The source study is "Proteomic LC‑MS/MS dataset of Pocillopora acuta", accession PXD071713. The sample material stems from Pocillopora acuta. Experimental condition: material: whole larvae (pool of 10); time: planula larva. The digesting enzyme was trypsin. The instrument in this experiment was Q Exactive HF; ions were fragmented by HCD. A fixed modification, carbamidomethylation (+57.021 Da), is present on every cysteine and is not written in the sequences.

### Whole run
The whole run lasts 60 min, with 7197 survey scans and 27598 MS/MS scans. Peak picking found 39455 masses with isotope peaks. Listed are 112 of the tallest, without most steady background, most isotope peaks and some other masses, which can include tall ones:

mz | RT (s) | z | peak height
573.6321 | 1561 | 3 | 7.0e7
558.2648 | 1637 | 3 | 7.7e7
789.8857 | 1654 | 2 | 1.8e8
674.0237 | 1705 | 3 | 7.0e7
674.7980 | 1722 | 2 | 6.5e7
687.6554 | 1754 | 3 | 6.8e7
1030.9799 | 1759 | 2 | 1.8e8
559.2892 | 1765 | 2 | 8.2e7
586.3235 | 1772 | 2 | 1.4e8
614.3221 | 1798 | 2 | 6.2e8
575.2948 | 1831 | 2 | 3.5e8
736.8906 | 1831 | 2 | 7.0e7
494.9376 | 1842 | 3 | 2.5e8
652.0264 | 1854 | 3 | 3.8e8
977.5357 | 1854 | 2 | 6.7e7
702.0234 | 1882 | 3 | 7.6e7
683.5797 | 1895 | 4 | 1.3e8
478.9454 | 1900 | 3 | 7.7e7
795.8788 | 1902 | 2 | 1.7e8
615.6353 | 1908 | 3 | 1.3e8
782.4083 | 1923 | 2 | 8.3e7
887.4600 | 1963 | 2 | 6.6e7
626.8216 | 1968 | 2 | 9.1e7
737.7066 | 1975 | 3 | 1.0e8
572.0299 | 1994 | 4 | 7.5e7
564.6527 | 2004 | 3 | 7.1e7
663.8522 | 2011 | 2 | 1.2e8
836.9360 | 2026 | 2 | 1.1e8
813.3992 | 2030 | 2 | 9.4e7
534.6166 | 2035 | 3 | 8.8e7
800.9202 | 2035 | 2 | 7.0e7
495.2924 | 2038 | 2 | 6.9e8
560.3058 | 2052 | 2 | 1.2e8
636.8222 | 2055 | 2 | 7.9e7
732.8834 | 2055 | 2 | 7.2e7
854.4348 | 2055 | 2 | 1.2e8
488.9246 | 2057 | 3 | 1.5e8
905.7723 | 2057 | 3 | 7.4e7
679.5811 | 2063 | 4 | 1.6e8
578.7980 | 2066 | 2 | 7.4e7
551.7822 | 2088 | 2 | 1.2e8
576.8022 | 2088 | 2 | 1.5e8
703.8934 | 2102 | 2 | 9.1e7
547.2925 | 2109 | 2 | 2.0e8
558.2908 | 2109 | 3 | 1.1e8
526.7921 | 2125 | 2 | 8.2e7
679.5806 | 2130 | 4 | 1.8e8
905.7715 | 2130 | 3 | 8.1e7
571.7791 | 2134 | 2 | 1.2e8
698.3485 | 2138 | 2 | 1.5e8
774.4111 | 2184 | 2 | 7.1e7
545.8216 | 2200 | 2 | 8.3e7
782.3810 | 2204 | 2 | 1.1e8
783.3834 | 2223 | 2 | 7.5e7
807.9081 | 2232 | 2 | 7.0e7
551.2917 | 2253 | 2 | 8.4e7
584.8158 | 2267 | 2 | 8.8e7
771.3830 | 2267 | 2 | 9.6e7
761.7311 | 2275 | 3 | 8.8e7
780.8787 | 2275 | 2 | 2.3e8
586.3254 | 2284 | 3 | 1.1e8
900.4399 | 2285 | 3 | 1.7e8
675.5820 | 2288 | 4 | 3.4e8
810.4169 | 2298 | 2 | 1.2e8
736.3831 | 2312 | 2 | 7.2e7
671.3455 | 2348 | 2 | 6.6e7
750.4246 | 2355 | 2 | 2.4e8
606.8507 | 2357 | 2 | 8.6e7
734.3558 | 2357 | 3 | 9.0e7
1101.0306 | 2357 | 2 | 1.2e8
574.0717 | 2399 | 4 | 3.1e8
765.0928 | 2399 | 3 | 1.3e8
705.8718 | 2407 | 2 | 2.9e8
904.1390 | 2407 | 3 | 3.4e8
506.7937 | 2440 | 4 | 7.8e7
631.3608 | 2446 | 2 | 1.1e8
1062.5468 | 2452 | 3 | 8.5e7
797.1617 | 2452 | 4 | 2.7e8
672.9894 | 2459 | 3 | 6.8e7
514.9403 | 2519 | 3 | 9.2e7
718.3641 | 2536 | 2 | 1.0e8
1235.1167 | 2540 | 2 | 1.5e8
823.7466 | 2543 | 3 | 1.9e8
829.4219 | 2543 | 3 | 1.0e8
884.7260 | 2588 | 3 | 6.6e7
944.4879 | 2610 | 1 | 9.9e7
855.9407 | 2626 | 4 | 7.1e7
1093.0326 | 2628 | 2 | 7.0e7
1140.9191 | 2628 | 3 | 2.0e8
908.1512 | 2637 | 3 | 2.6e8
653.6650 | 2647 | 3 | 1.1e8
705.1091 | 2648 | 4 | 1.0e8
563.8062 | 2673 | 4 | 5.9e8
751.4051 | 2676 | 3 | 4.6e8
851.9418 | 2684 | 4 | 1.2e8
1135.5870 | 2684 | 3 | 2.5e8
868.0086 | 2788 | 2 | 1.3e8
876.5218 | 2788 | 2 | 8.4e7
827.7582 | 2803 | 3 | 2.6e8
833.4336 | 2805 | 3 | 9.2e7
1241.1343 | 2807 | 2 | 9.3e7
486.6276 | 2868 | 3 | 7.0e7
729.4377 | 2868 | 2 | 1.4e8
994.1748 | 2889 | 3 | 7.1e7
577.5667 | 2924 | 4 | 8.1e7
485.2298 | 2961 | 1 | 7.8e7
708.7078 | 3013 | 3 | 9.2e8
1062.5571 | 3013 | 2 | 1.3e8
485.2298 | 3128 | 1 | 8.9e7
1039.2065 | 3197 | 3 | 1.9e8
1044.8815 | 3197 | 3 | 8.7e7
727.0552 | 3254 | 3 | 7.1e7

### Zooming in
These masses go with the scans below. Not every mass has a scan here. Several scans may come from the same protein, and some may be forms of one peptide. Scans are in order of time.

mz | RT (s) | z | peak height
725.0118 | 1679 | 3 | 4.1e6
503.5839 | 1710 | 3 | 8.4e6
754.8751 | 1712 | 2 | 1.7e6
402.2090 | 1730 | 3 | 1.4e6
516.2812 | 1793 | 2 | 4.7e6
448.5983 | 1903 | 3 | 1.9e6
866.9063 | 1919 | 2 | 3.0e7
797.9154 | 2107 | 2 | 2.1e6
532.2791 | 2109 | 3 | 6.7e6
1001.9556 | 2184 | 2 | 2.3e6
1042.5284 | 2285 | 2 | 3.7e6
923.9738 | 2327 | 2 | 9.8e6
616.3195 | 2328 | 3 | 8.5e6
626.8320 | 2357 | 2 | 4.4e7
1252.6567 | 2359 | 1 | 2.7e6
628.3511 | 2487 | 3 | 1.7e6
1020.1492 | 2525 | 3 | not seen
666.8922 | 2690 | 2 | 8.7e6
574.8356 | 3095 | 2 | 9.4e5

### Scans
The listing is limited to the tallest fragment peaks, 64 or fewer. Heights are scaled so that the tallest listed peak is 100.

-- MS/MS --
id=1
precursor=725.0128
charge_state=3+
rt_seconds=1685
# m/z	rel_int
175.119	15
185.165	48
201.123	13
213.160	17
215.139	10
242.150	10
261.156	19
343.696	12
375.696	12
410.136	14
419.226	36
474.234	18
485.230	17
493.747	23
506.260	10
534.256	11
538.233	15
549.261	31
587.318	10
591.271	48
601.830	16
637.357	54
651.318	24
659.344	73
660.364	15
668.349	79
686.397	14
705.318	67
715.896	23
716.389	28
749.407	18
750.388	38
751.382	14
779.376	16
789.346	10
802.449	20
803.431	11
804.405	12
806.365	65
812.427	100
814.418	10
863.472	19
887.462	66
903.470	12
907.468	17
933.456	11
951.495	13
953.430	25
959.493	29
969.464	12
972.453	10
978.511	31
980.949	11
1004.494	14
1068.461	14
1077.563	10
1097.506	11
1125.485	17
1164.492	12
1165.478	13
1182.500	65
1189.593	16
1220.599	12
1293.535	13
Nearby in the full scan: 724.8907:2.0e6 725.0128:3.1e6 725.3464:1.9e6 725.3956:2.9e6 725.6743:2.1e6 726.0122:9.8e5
Ions assigned: 261.16 = y3 +GGK | 419.23 = y5 +GT | 534.26 = y6 +D | 591.27 = y7 +G | 705.32 = y8 +N | 806.37 = y9 +T | 953.43 = y10 +F | 1068.46 = y11 +D | 1125.49 = y12 +G | 1182.50 = y13 +G | 980.95 = y19^2+ | 213.16 = b2 +VI | 750.39 = b6 | 375.70 = b6^2+ | 863.47 = b7 +I | 1220.60 = b11 | 789.35 = y9-NH3 | 1164.49 = y13-H2O | 1165.48 = y13-NH3 | 1293.54 = y14-NH3 | 185.17 = a2 | 410.14 = int DFM[Oxidation] | 538.23 = int KDFM[Oxidation]
What it could be: {"VIKDFM[Oxidation]IQGGDFTNGDGTGGK": "confident, 99%"}
Protein: peptidylprolyl isomerase (pdam_00014048, A0A3M6TUJ7, Pocillopora damicornis)

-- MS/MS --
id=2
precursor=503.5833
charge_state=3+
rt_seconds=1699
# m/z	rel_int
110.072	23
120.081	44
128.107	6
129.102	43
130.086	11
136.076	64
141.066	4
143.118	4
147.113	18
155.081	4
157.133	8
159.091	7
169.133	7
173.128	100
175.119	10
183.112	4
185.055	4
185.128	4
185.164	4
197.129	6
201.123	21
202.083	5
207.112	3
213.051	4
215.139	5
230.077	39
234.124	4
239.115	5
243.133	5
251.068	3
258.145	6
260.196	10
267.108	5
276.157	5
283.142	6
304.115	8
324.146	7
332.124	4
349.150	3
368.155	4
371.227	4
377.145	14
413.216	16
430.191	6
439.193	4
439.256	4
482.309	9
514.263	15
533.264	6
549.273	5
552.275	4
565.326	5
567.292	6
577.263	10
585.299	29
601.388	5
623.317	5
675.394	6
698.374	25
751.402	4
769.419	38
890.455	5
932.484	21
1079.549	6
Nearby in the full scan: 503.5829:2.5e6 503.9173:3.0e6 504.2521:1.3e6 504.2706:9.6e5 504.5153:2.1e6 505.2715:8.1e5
Ions assigned: 147.11 = y1 +K | 276.16 = y2 +E | 413.22 = y3 +H | 207.11 = y3^2+ | 514.26 = y4 +T | 585.30 = y5 +A | 698.37 = y6 +L | 769.42 = y7 +A | 932.48 = y8 +Y | 1079.55 = y9 +F | 201.12 = b2 +TV | 430.19 = b4 +DN | 577.26 = b5 +F | 129.10 = y1-H2O | 130.09 = y1-NH3 | 258.15 = y2-H2O | 567.29 = y5-H2O | 751.40 = y7-H2O | 183.11 = b2-H2O | 173.13 = a2 | 157.13 = int AL-CO | 185.13 = int AL | 202.08 = int DN-CO | 230.08 = int DN | 239.12 = int TH | 267.11 = int HE | 368.16 = int THE | 377.15 = int DNF | 439.19 = int ATHE | 110.07 = H immonium | 120.08 = F immonium | 136.08 = Y immonium
What it could be: {"TVDNFYALATHEK": "confident, 99%"}
Protein: peptidylprolyl isomerase (pdam_00014048, A0A3M6TUJ7, Pocillopora damicornis)

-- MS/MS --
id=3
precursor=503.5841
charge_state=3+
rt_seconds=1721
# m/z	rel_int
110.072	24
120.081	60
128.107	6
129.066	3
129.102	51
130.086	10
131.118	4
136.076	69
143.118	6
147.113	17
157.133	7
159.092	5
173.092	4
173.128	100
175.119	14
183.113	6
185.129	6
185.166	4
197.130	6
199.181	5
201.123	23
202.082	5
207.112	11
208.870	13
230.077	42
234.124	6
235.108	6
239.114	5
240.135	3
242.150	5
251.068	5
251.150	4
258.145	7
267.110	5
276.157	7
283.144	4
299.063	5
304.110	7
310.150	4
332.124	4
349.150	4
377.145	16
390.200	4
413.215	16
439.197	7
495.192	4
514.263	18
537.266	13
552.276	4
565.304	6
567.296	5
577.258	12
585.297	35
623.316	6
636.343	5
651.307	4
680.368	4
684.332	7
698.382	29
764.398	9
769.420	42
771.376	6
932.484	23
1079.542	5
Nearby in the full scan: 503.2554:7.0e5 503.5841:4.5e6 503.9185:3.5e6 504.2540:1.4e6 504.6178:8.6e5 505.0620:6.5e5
The same precursor as scan 2 and at about the same time. Recurring here: that scan's y3, y3^2+, y4, y5, y6, y7, y8 and y9.
Ions assigned: 147.11 = y1 +K | 276.16 = y2 +E | 413.22 = y3 +H | 207.11 = y3^2+ | 514.26 = y4 +T | 585.30 = y5 +A | 698.38 = y6 +L | 769.42 = y7 +A | 932.48 = y8 +Y | 1079.54 = y9 +F | 201.12 = b2 +TV | 577.26 = b5 +DNF | 129.10 = y1-H2O | 130.09 = y1-NH3 | 258.15 = y2-H2O | 567.30 = y5-H2O | 680.37 = y6-H2O | 183.11 = b2-H2O | 173.13 = a2 | 157.13 = int AL-CO | 173.09 = int AT | 185.13 = int AL | 202.08 = int DN-CO | 230.08 = int DN | 235.11 = int YA | 239.11 = int TH | 267.11 = int HE | 310.15 = int ATH | 377.15 = int DNF | 439.20 = int ATHE | 110.07 = H immonium | 120.08 = F immonium | 136.08 = Y immonium
What it could be: {"TVDNFYALATHEK": "confident, 99%"}
Protein: peptidylprolyl isomerase (pdam_00014048, A0A3M6TUJ7, Pocillopora damicornis)

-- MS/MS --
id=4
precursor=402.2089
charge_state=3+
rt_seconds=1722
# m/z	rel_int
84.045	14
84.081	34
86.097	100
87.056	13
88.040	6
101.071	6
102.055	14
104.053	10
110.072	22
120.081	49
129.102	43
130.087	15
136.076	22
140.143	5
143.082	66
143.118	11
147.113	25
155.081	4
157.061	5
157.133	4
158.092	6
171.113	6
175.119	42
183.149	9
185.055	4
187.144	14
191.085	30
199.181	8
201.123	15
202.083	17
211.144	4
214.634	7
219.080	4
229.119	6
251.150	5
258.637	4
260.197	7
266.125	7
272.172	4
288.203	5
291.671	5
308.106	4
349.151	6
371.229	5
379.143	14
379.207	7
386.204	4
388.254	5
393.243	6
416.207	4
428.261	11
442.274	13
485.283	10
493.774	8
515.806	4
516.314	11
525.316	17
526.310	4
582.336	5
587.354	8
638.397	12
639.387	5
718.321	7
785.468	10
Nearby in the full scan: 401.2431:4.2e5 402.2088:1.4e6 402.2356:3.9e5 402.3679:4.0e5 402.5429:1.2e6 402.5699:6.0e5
Ions assigned: 147.11 = y1 +K | 260.20 = y2 +L | 388.25 = y3 +Q | 525.32 = y4 +H | 638.40 = y5 +L | 785.47 = y6 +F | 493.77 = y8^2+ +SN | 219.08 = b2 +SM | 129.10 = y1-H2O | 130.09 = y1-NH3 | 371.23 = y3-NH3 | 191.09 = a2 | 349.15 = int SNF | 379.21 = int LHQ | 84.05 = Q-NH3 immonium | 84.08 = K-NH3 immonium | 86.10 = L/I immonium | 87.06 = N immonium | 101.07 = Q immonium | 104.05 = M immonium | 110.07 = H immonium | 120.08 = F immonium
What it could be: {"SMSNFLHQLK": "confident, 99%"}
Protein: Uncharacterized protein (pdam_00022817, A0A3M6U0L4, Pocillopora damicornis)

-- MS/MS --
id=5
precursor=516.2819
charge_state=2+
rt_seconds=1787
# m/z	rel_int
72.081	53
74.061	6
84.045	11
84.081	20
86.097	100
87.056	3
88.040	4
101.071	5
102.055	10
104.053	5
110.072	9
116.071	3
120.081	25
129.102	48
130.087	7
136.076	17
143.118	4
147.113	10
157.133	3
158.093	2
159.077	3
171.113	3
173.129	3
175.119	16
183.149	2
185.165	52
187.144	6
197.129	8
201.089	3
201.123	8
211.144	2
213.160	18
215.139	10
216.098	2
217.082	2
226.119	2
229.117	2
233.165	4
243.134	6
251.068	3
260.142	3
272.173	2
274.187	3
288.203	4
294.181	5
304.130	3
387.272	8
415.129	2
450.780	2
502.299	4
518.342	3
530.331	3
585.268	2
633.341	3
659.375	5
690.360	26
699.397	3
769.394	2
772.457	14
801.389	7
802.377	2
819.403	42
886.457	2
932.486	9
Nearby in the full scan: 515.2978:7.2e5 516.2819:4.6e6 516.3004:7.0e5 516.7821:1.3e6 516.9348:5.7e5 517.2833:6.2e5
Ions assigned: 175.12 = y1 +R | 274.19 = y2 +V | 387.27 = y3 +I | 502.30 = y4 +D | 633.34 = y5 +M | 690.36 = y6 +G | 819.40 = y7 +E | 932.49 = y8 +L | 213.16 = b2 +VL | 158.09 = y1-NH3 | 801.39 = y7-H2O | 802.38 = y7-NH3 | 185.17 = a2 | 201.12 = int DI-CO | 215.14 = int LE-CO | 229.12 = int DI | 243.13 = int LE | 72.08 = V immonium | 84.05 = E-H2O immonium | 86.10 = L/I immonium | 88.04 = D immonium | 102.06 = E immonium | 104.05 = M immonium
What it could be: {"VLEGMDIVR": "confident, 99%"}
Protein: a variant or close relative of peptidylprolyl isomerase (pdam_00014048, A0A3M6TUJ7, Pocillopora damicornis)

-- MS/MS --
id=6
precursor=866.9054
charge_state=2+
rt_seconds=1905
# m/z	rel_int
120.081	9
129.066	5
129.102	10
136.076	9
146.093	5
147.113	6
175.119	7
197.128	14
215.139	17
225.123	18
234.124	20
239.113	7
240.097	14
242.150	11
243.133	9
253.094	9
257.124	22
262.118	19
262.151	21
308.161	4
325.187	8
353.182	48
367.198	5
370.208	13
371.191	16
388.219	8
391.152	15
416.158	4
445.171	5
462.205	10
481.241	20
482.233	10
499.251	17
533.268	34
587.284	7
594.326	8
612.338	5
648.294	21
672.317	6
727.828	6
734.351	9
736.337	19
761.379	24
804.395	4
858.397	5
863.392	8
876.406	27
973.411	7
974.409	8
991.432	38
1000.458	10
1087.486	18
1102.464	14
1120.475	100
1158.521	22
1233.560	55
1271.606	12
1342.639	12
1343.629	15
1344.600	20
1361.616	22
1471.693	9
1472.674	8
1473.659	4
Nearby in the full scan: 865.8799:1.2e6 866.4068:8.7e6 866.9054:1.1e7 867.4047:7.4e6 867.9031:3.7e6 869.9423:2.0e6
Ions assigned: 147.11 = y1 +K | 367.20 = y3 +GY | 587.28 = y5 +GY | 734.35 = y6 +F | 863.39 = y7 +E | 1000.46 = y8 +H | 1087.49 = y9 +S | 1158.52 = y10 +A | 1271.61 = y11 +L | 1342.64 = y12 +A | 1471.69 = y13 +E | 736.34 = y13^2+ | 262.12 = b2 +NF | 462.21 = b4 +EA | 129.10 = y1-H2O | 727.83 = y13-NH3^2+ | 445.17 = b4-NH3 | 234.12 = a2 | 858.40 = p-NH3^2+ | 120.08 = F immonium | 136.08 = Y immonium
What it could be: {"NFEALASHEFGYGYK": "confident, 99%"}
Protein: peptidylprolyl isomerase (pdam_00014048, A0A3M6TUJ7, Pocillopora damicornis)
Another precursor seems to contribute: ELQQIEDDLDAAESR [z=2] - 175.12 = y1 | 243.13 = b2 | 262.15 = y2 | 371.19 = b3 | 499.25 = b4 | 533.27 = y5 | 612.34 = b5 | 648.29 = y6 | 761.38 = y7 | 876.41 = y8 | 991.43 = y9 | 1120.48 = y10 | 1233.56 = y11 | 1361.62 = y12

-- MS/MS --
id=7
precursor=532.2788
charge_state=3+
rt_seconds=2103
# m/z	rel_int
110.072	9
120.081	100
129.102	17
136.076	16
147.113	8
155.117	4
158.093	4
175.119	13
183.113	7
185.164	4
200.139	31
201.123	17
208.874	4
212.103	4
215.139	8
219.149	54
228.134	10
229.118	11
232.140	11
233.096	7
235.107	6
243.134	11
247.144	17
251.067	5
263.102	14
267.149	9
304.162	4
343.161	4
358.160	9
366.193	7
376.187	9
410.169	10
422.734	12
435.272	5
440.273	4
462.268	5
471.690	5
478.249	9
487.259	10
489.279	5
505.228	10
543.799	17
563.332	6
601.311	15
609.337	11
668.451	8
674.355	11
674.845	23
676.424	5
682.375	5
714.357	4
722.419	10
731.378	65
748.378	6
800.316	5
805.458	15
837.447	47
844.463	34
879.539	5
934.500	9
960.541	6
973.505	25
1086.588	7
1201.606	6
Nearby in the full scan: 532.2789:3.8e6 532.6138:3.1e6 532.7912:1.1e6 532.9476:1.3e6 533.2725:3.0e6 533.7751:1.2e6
Ions assigned: 175.12 = y1 +R | 232.14 = y2 +G | 489.28 = y4 +KE | 674.36 = y6 +GQ | 731.38 = y7 +G | 366.19 = y7^2+ | 844.46 = y8 +I | 422.73 = y8^2+ | 973.51 = y9 +E | 487.26 = y9^2+ | 1086.59 = y10 +I | 543.80 = y10^2+ | 1201.61 = y11 +D | 601.31 = y11^2+ | 674.85 = y12^2+ +F | 748.38 = y13^2+ +F | 247.14 = b2 +VF | 158.09 = y1-NH3 | 714.36 = y7-NH3 | 478.25 = y9-H2O^2+ | 219.15 = a2 | 201.12 = int DI-CO | 215.14 = int IE-CO | 229.12 = int DI | 235.11 = int FD-CO | 243.13 = int IE | 263.10 = int FD | 358.16 = int DIE | 376.19 = int FDI | 410.17 = int FFD | 505.23 = int FDIE | 120.08 = F immonium
What it could be: {"VFFDIEIGGQKEGR": "confident, 99%"}
Protein: peptidylprolyl isomerase (pdam_00014048, A0A3M6TUJ7, Pocillopora damicornis)
Another precursor seems to contribute: NIDLFTSVR [z=2] - 228.13 = b2 | 343.16 = b3 | 462.27 = y4 | 609.34 = y5 | 722.42 = y6 | 837.45 = y7

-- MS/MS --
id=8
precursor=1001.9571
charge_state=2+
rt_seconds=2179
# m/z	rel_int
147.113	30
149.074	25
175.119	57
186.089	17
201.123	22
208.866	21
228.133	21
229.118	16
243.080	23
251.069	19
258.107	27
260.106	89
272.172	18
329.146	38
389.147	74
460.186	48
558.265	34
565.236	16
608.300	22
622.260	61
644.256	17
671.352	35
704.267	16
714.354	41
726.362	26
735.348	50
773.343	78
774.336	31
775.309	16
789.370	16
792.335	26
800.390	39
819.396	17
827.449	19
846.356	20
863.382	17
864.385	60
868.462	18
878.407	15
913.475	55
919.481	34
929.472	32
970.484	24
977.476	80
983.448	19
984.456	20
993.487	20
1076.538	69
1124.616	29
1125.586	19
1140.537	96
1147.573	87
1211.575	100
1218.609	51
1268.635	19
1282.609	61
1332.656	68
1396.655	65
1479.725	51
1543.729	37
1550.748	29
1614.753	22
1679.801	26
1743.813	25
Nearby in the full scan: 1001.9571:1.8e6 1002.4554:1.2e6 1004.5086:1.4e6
Ions assigned: 175.12 = y1 +R | 565.24 = y5 | 622.26 = y6 +G | 735.35 = y7 +L | 864.39 = y8 +E | 977.48 = y9 +L | 1140.54 = y10 +Y | 1211.58 = y11 +A | 1282.61 = y12 +A | 1396.66 = y13 +N | 1543.73 = y14 +F | 1614.75 = y15 +A | 1743.81 = y16 +E | 260.11 = b2 +MQ | 389.15 = b3 +E | 460.19 = b4 +A | 792.34 = b7 +FNA | 863.38 = b8 +A | 558.27 = y6-CH4SO | 671.35 = y7-CH4SO | 800.39 = y8-CH4SO | 913.48 = y9-CH4SO | 1076.54 = y10-CH4SO | 1147.57 = y11-CH4SO | 1218.61 = y12-CH4SO | 1332.66 = y13-CH4SO | 1479.73 = y14-CH4SO | 1679.80 = y16-CH4SO | 243.08 = b2-NH3 | 704.27 = b6-NH3 | 774.34 = b7-H2O | 775.31 = b7-NH3 | 846.36 = b8-NH3 | 186.09 = int NA | 228.13 = int LGG | 258.11 = int QE | 329.15 = int QEA
What it could be: {"MQEAFNAAYLELGGM[Oxidation]GER": "confident, 99%"}
Protein: Sodium/potassium-transporting ATPase subunit alpha (PMEA_00024700, A0AAU9XMG9, Pocillopora meandrina)

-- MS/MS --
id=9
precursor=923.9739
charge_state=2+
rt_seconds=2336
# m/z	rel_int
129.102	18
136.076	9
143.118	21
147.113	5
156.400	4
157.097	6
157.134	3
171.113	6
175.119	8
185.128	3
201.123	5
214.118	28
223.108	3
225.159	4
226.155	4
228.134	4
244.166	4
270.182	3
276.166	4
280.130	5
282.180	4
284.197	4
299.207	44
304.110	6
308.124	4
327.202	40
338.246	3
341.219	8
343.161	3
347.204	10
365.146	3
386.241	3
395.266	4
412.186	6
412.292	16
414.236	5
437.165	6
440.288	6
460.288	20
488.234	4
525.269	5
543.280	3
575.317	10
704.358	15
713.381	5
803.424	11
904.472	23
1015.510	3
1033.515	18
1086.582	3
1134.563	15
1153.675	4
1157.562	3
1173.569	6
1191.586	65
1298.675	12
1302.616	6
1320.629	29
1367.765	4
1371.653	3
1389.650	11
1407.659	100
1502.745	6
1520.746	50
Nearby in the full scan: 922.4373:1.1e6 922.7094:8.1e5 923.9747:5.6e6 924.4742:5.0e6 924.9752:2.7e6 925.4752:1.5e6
Ions assigned: 175.12 = y1 +R | 276.17 = y2 +T | 347.20 = y3 +A | 460.29 = y4 +I | 575.32 = y5 +D | 704.36 = y6 +E | 803.42 = y7 +V | 904.47 = y8 +T | 1033.52 = y9 +E | 1134.56 = y10 +T | 1191.59 = y11 +G | 1320.63 = y12 +E | 1407.66 = y13 +S | 1520.75 = y14 +I | 157.10 = b2 +GV | 214.12 = b3 +G | 327.20 = b4 +I | 440.29 = b5 +I | 713.38 = b8 +SEG | 1015.51 = y9-H2O | 1173.57 = y11-H2O | 1302.62 = y12-H2O | 1389.65 = y13-H2O | 1502.75 = y14-H2O | 129.10 = a2 | 299.21 = a4 | 412.29 = a5 | 143.12 = int GI-CO | 157.13 = int IA-CO | 171.11 = int GI | 185.13 = int IA | 201.12 = int IS | 270.18 = int VGI | 284.20 = int GII
What it could be: {"GVGIISEGTETVEDIATR": "confident, 99%"}
Protein: Sodium/potassium-transporting ATPase subunit alpha (PMEA_00024700, A0AAU9XMG9, Pocillopora meandrina)

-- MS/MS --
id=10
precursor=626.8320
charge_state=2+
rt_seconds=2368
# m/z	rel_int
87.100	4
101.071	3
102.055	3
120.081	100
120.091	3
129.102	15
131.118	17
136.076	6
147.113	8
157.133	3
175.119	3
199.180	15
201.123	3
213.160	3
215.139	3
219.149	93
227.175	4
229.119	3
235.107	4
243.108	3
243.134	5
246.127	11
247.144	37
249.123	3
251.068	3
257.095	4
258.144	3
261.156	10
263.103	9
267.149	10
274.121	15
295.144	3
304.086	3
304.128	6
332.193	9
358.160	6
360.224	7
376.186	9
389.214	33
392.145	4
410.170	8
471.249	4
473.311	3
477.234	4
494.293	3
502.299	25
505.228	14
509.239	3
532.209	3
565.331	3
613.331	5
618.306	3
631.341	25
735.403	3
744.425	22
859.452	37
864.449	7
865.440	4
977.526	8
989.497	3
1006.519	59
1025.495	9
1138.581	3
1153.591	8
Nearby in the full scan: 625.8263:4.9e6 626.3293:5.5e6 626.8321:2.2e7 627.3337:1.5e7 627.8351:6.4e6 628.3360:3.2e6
Compared with scan 7, this peptide measures about 342.17 Da lighter. The peaks in common include that scan's b2. Shifted by that mass: scan 7's y4 to 147.11 (y1 here), y6 to 332.19 (y3 here), y7 to 389.21 (y4 here), y8 to 502.30 (y5 here), y9 to 631.34 (y6 here).
Ions assigned: 147.11 = y1 +K | 332.19 = y3 +GQ | 389.21 = y4 +G | 502.30 = y5 +I | 631.34 = y6 +E | 744.43 = y7 +I | 859.45 = y8 +D | 1006.52 = y9 +F | 1153.59 = y10 +F | 247.14 = b2 +VF | 509.24 = b4 +FD | 864.45 = b7 +IEI | 129.10 = y1-H2O | 258.14 = y2-NH3 | 613.33 = y6-H2O | 989.50 = y9-NH3 | 219.15 = a2 | 201.12 = int DI-CO | 215.14 = int IE-CO | 229.12 = int DI | 235.11 = int FD-CO | 243.11 = int GGQ | 243.13 = int IE | 263.10 = int FD | 267.15 = int FF-CO | 295.14 = int FF | 358.16 = int DIE | 376.19 = int FDI | 410.17 = int FFD | 471.25 = int DIEI | 505.23 = int FDIE | 101.07 = Q immonium | 102.06 = E immonium | 120.08 = F immonium
What it could be: {"VFFDIEIGGQK": "confident, 99%"}
Protein: peptidylprolyl isomerase (pdam_00014048, A0A3M6TUJ7, Pocillopora damicornis)

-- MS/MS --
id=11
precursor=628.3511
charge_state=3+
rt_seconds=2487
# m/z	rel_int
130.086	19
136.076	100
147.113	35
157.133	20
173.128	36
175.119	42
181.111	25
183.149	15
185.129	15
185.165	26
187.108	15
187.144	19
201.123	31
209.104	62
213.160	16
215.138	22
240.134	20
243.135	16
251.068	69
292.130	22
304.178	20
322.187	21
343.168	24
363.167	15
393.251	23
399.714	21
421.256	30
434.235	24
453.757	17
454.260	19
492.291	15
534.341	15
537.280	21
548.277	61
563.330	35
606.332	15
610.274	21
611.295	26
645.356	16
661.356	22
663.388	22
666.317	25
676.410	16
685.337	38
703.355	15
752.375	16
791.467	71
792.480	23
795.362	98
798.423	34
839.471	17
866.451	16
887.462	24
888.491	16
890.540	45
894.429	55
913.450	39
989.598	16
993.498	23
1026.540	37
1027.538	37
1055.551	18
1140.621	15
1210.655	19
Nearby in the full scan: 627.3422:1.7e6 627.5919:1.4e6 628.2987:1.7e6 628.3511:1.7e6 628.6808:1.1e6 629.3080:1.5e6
Ions assigned: 147.11 = y1 +K | 393.25 = y3 +FV | 791.47 = y7 | 890.54 = y8 +V | 989.60 = y9 +V | 537.28 = b5 | 666.32 = b6 +E | 795.36 = b7 +E | 894.43 = b8 +V | 993.50 = b9 +V | 130.09 = y1-NH3
What it could be: {"HTINAEEVVVGDIIFVK": "probable, 90%"}
Protein: Sodium/potassium-transporting ATPase subunit alpha (PMEA_00024700, A0AAU9XMG9, Pocillopora meandrina)

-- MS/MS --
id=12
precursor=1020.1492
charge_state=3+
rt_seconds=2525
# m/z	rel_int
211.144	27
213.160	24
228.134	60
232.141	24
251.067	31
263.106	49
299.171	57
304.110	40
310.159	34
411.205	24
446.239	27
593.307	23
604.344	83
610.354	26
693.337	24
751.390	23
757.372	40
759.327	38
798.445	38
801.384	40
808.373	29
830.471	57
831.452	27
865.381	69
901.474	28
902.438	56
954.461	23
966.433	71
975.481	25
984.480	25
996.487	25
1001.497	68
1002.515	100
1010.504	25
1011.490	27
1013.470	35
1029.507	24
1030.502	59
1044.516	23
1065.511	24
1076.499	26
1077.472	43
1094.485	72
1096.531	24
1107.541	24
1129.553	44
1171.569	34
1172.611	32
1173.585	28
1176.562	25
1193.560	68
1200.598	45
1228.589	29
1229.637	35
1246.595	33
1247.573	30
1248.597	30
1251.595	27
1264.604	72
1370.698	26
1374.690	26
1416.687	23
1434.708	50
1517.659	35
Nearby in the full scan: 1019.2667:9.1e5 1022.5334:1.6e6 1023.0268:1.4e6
Ions assigned: 232.14 = y2 +GR | 693.34 = y6 | 808.37 = y7 +D | 865.38 = y8 +G | 966.43 = y9 +T | 1094.49 = y10 +Q | 1193.56 = y11 +V | 1264.60 = y12 +A | 1434.71 = y14 +GI | 228.13 = b2 +NL | 299.17 = b3 +A | 446.24 = b4 +F | 593.31 = b5 +F | 1251.60 = b12 | 801.38 = y8-CH4SO | 902.44 = y9-CH4SO | 1077.47 = y10-NH3 | 1129.55 = y11-CH4SO | 1200.60 = y12-CH4SO | 1246.60 = y12-H2O | 1247.57 = y12-NH3 | 1370.70 = y14-CH4SO | 1416.69 = y14-H2O | 1176.56 = b11-H2O
What it could be: {"NLAFFSTNGLEGNCVGIAVQTGDNTVM[Oxidation]GR": "confident, 99%"}
Protein: Sodium/potassium-transporting ATPase subunit alpha (PMEA_00024700, A0AAU9XMG9, Pocillopora meandrina)

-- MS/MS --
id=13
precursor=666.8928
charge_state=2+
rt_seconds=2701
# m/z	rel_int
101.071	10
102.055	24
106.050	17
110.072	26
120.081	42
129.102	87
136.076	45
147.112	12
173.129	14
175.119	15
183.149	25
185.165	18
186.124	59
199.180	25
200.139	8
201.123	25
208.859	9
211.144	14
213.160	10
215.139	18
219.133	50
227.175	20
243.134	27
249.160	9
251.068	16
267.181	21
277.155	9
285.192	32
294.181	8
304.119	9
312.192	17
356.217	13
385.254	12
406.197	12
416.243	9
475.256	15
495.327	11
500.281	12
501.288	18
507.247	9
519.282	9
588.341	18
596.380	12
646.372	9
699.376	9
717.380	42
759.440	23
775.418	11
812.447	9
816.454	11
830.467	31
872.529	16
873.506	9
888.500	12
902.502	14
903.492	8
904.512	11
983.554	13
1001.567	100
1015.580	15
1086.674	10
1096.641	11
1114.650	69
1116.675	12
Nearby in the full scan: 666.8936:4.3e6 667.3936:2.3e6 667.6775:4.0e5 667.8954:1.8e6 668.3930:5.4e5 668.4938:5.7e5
Ions assigned: 106.05 = y1 +S | 219.13 = y2 +L | 186.12 = b2 +GK | 285.19 = b3 +V | 495.33 = b5 +PL | 596.38 = b6 +T | 759.44 = b7 +Y | 872.53 = b8 +L | 1001.57 = b9 +E | 501.29 = b9^2+ | 1114.65 = b10 +L | 201.12 = y2-H2O | 267.18 = b3-H2O | 983.55 = b9-H2O | 1096.64 = b10-H2O | 294.18 = int PLT-H2O | 312.19 = int PLT | 356.22 = int LEL | 406.20 = int YLE | 475.26 = int PLTY | 507.25 = int TYLE | 519.28 = int YLEL | 588.34 = int PLTYL | 717.38 = int PLTYLE | 102.06 = E immonium | 136.08 = Y immonium
What it could be: {"GKVPLTYLELLS": "confident, 99%"}
Protein: Uncharacterized protein (pdam_00022817, A0A3M6U0L4, Pocillopora damicornis)

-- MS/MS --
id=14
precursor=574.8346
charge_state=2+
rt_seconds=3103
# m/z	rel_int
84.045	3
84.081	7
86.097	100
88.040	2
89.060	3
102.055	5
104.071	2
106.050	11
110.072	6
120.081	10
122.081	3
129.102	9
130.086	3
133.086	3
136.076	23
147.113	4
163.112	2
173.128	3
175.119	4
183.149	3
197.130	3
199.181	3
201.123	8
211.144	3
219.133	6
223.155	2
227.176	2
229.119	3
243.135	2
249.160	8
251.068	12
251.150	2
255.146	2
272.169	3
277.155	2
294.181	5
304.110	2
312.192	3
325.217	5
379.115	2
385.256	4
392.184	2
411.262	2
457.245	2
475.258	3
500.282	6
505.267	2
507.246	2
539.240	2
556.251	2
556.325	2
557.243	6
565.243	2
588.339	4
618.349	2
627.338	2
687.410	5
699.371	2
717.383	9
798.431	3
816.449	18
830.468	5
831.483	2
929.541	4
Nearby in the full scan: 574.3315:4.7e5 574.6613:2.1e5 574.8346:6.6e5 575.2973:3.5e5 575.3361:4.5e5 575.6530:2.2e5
Ions assigned: 106.05 = y1 +S | 219.13 = y2 +L | 197.13 = b2 +VP | 411.26 = b4 +LT | 687.41 = b6 +YL | 816.45 = b7 +E | 929.54 = b8 +L | 88.04 = y1-H2O | 201.12 = y2-H2O | 798.43 = b7-H2O | 183.15 = int PL-CO | 199.18 = int LL-CO | 211.14 = int PL | 227.18 = int LL | 243.14 = int LE | 249.16 = int YL-CO | 277.16 = int YL | 294.18 = int PLT-H2O | 312.19 = int PLT | 475.26 = int PLTY | 507.25 = int TYLE | 588.34 = int PLTYL | 717.38 = int PLTYLE | 84.05 = E-H2O immonium | 86.10 = L/I immonium | 102.06 = E immonium | 136.08 = Y immonium
What it could be: {"VPLTYLELLS via the M+1 peak": "confident, 99%"}
Protein: Uncharacterized protein (pdam_00022817, A0A3M6U0L4, Pocillopora damicornis)

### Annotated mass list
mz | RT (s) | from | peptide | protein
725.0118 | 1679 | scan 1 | VIKDFM[Oxidation]IQGGDFTNGDGTGGK | peptidylprolyl isomerase (A0A3M6TUJ7)
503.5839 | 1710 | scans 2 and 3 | TVDNFYALATHEK | peptidylprolyl isomerase (A0A3M6TUJ7)
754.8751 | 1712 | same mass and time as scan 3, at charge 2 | TVDNFYALATHEK | peptidylprolyl isomerase (A0A3M6TUJ7)
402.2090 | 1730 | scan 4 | SMSNFLHQLK | Uncharacterized protein (A0A3M6U0L4)
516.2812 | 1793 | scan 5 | VLEGMDIVR | a variant or close relative of peptidylprolyl isomerase (A0A3M6TUJ7)
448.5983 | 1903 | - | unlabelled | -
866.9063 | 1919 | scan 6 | NFEALASHEFGYGYK | peptidylprolyl isomerase (A0A3M6TUJ7)
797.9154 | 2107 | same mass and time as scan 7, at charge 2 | VFFDIEIGGQKEGR | peptidylprolyl isomerase (A0A3M6TUJ7)
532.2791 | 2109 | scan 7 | VFFDIEIGGQKEGR | peptidylprolyl isomerase (A0A3M6TUJ7)
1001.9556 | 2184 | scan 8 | MQEAFNAAYLELGGM[Oxidation]GER | Sodium/potassium-transporting ATPase subunit alpha (A0AAU9XMG9)
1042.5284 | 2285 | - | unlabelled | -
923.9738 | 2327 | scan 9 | GVGIISEGTETVEDIATR | Sodium/potassium-transporting ATPase subunit alpha (A0AAU9XMG9)
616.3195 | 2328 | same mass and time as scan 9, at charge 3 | GVGIISEGTETVEDIATR | Sodium/potassium-transporting ATPase subunit alpha (A0AAU9XMG9)
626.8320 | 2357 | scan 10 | VFFDIEIGGQK | peptidylprolyl isomerase (A0A3M6TUJ7)
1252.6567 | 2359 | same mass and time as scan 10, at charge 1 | VFFDIEIGGQK | peptidylprolyl isomerase (A0A3M6TUJ7)
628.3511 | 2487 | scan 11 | HTINAEEVVVGDIIFVK | Sodium/potassium-transporting ATPase subunit alpha (A0AAU9XMG9)
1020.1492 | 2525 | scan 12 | NLAFFSTNGLEGNCVGIAVQTGDNTVM[Oxidation]GR | Sodium/potassium-transporting ATPase subunit alpha (A0AAU9XMG9)
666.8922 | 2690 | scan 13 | GKVPLTYLELLS | Uncharacterized protein (A0A3M6U0L4)
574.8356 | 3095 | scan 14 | VPLTYLELLS via the M+1 peak | Uncharacterized protein (A0A3M6U0L4)

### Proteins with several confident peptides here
- Scans 1, 2, 3, 5, 6, 7 and 10: 6 peptides of peptidylprolyl isomerase (pdam_00014048, A0A3M6TUJ7, Pocillopora damicornis) or of its close relatives.
- Scans 4, 13 and 14: 3 peptides of Uncharacterized protein (pdam_00022817, A0A3M6U0L4, Pocillopora damicornis). These scans cover residues 160-169 and 372-383 of its 383 residues.
- Scans 8, 9, 11 and 12: 4 peptides of Sodium/potassium-transporting ATPase subunit alpha (PMEA_00024700, A0AAU9XMG9, Pocillopora meandrina). These scans cover residues 206-222, 269-297, 562-579 and 659-676 of its 1045 residues.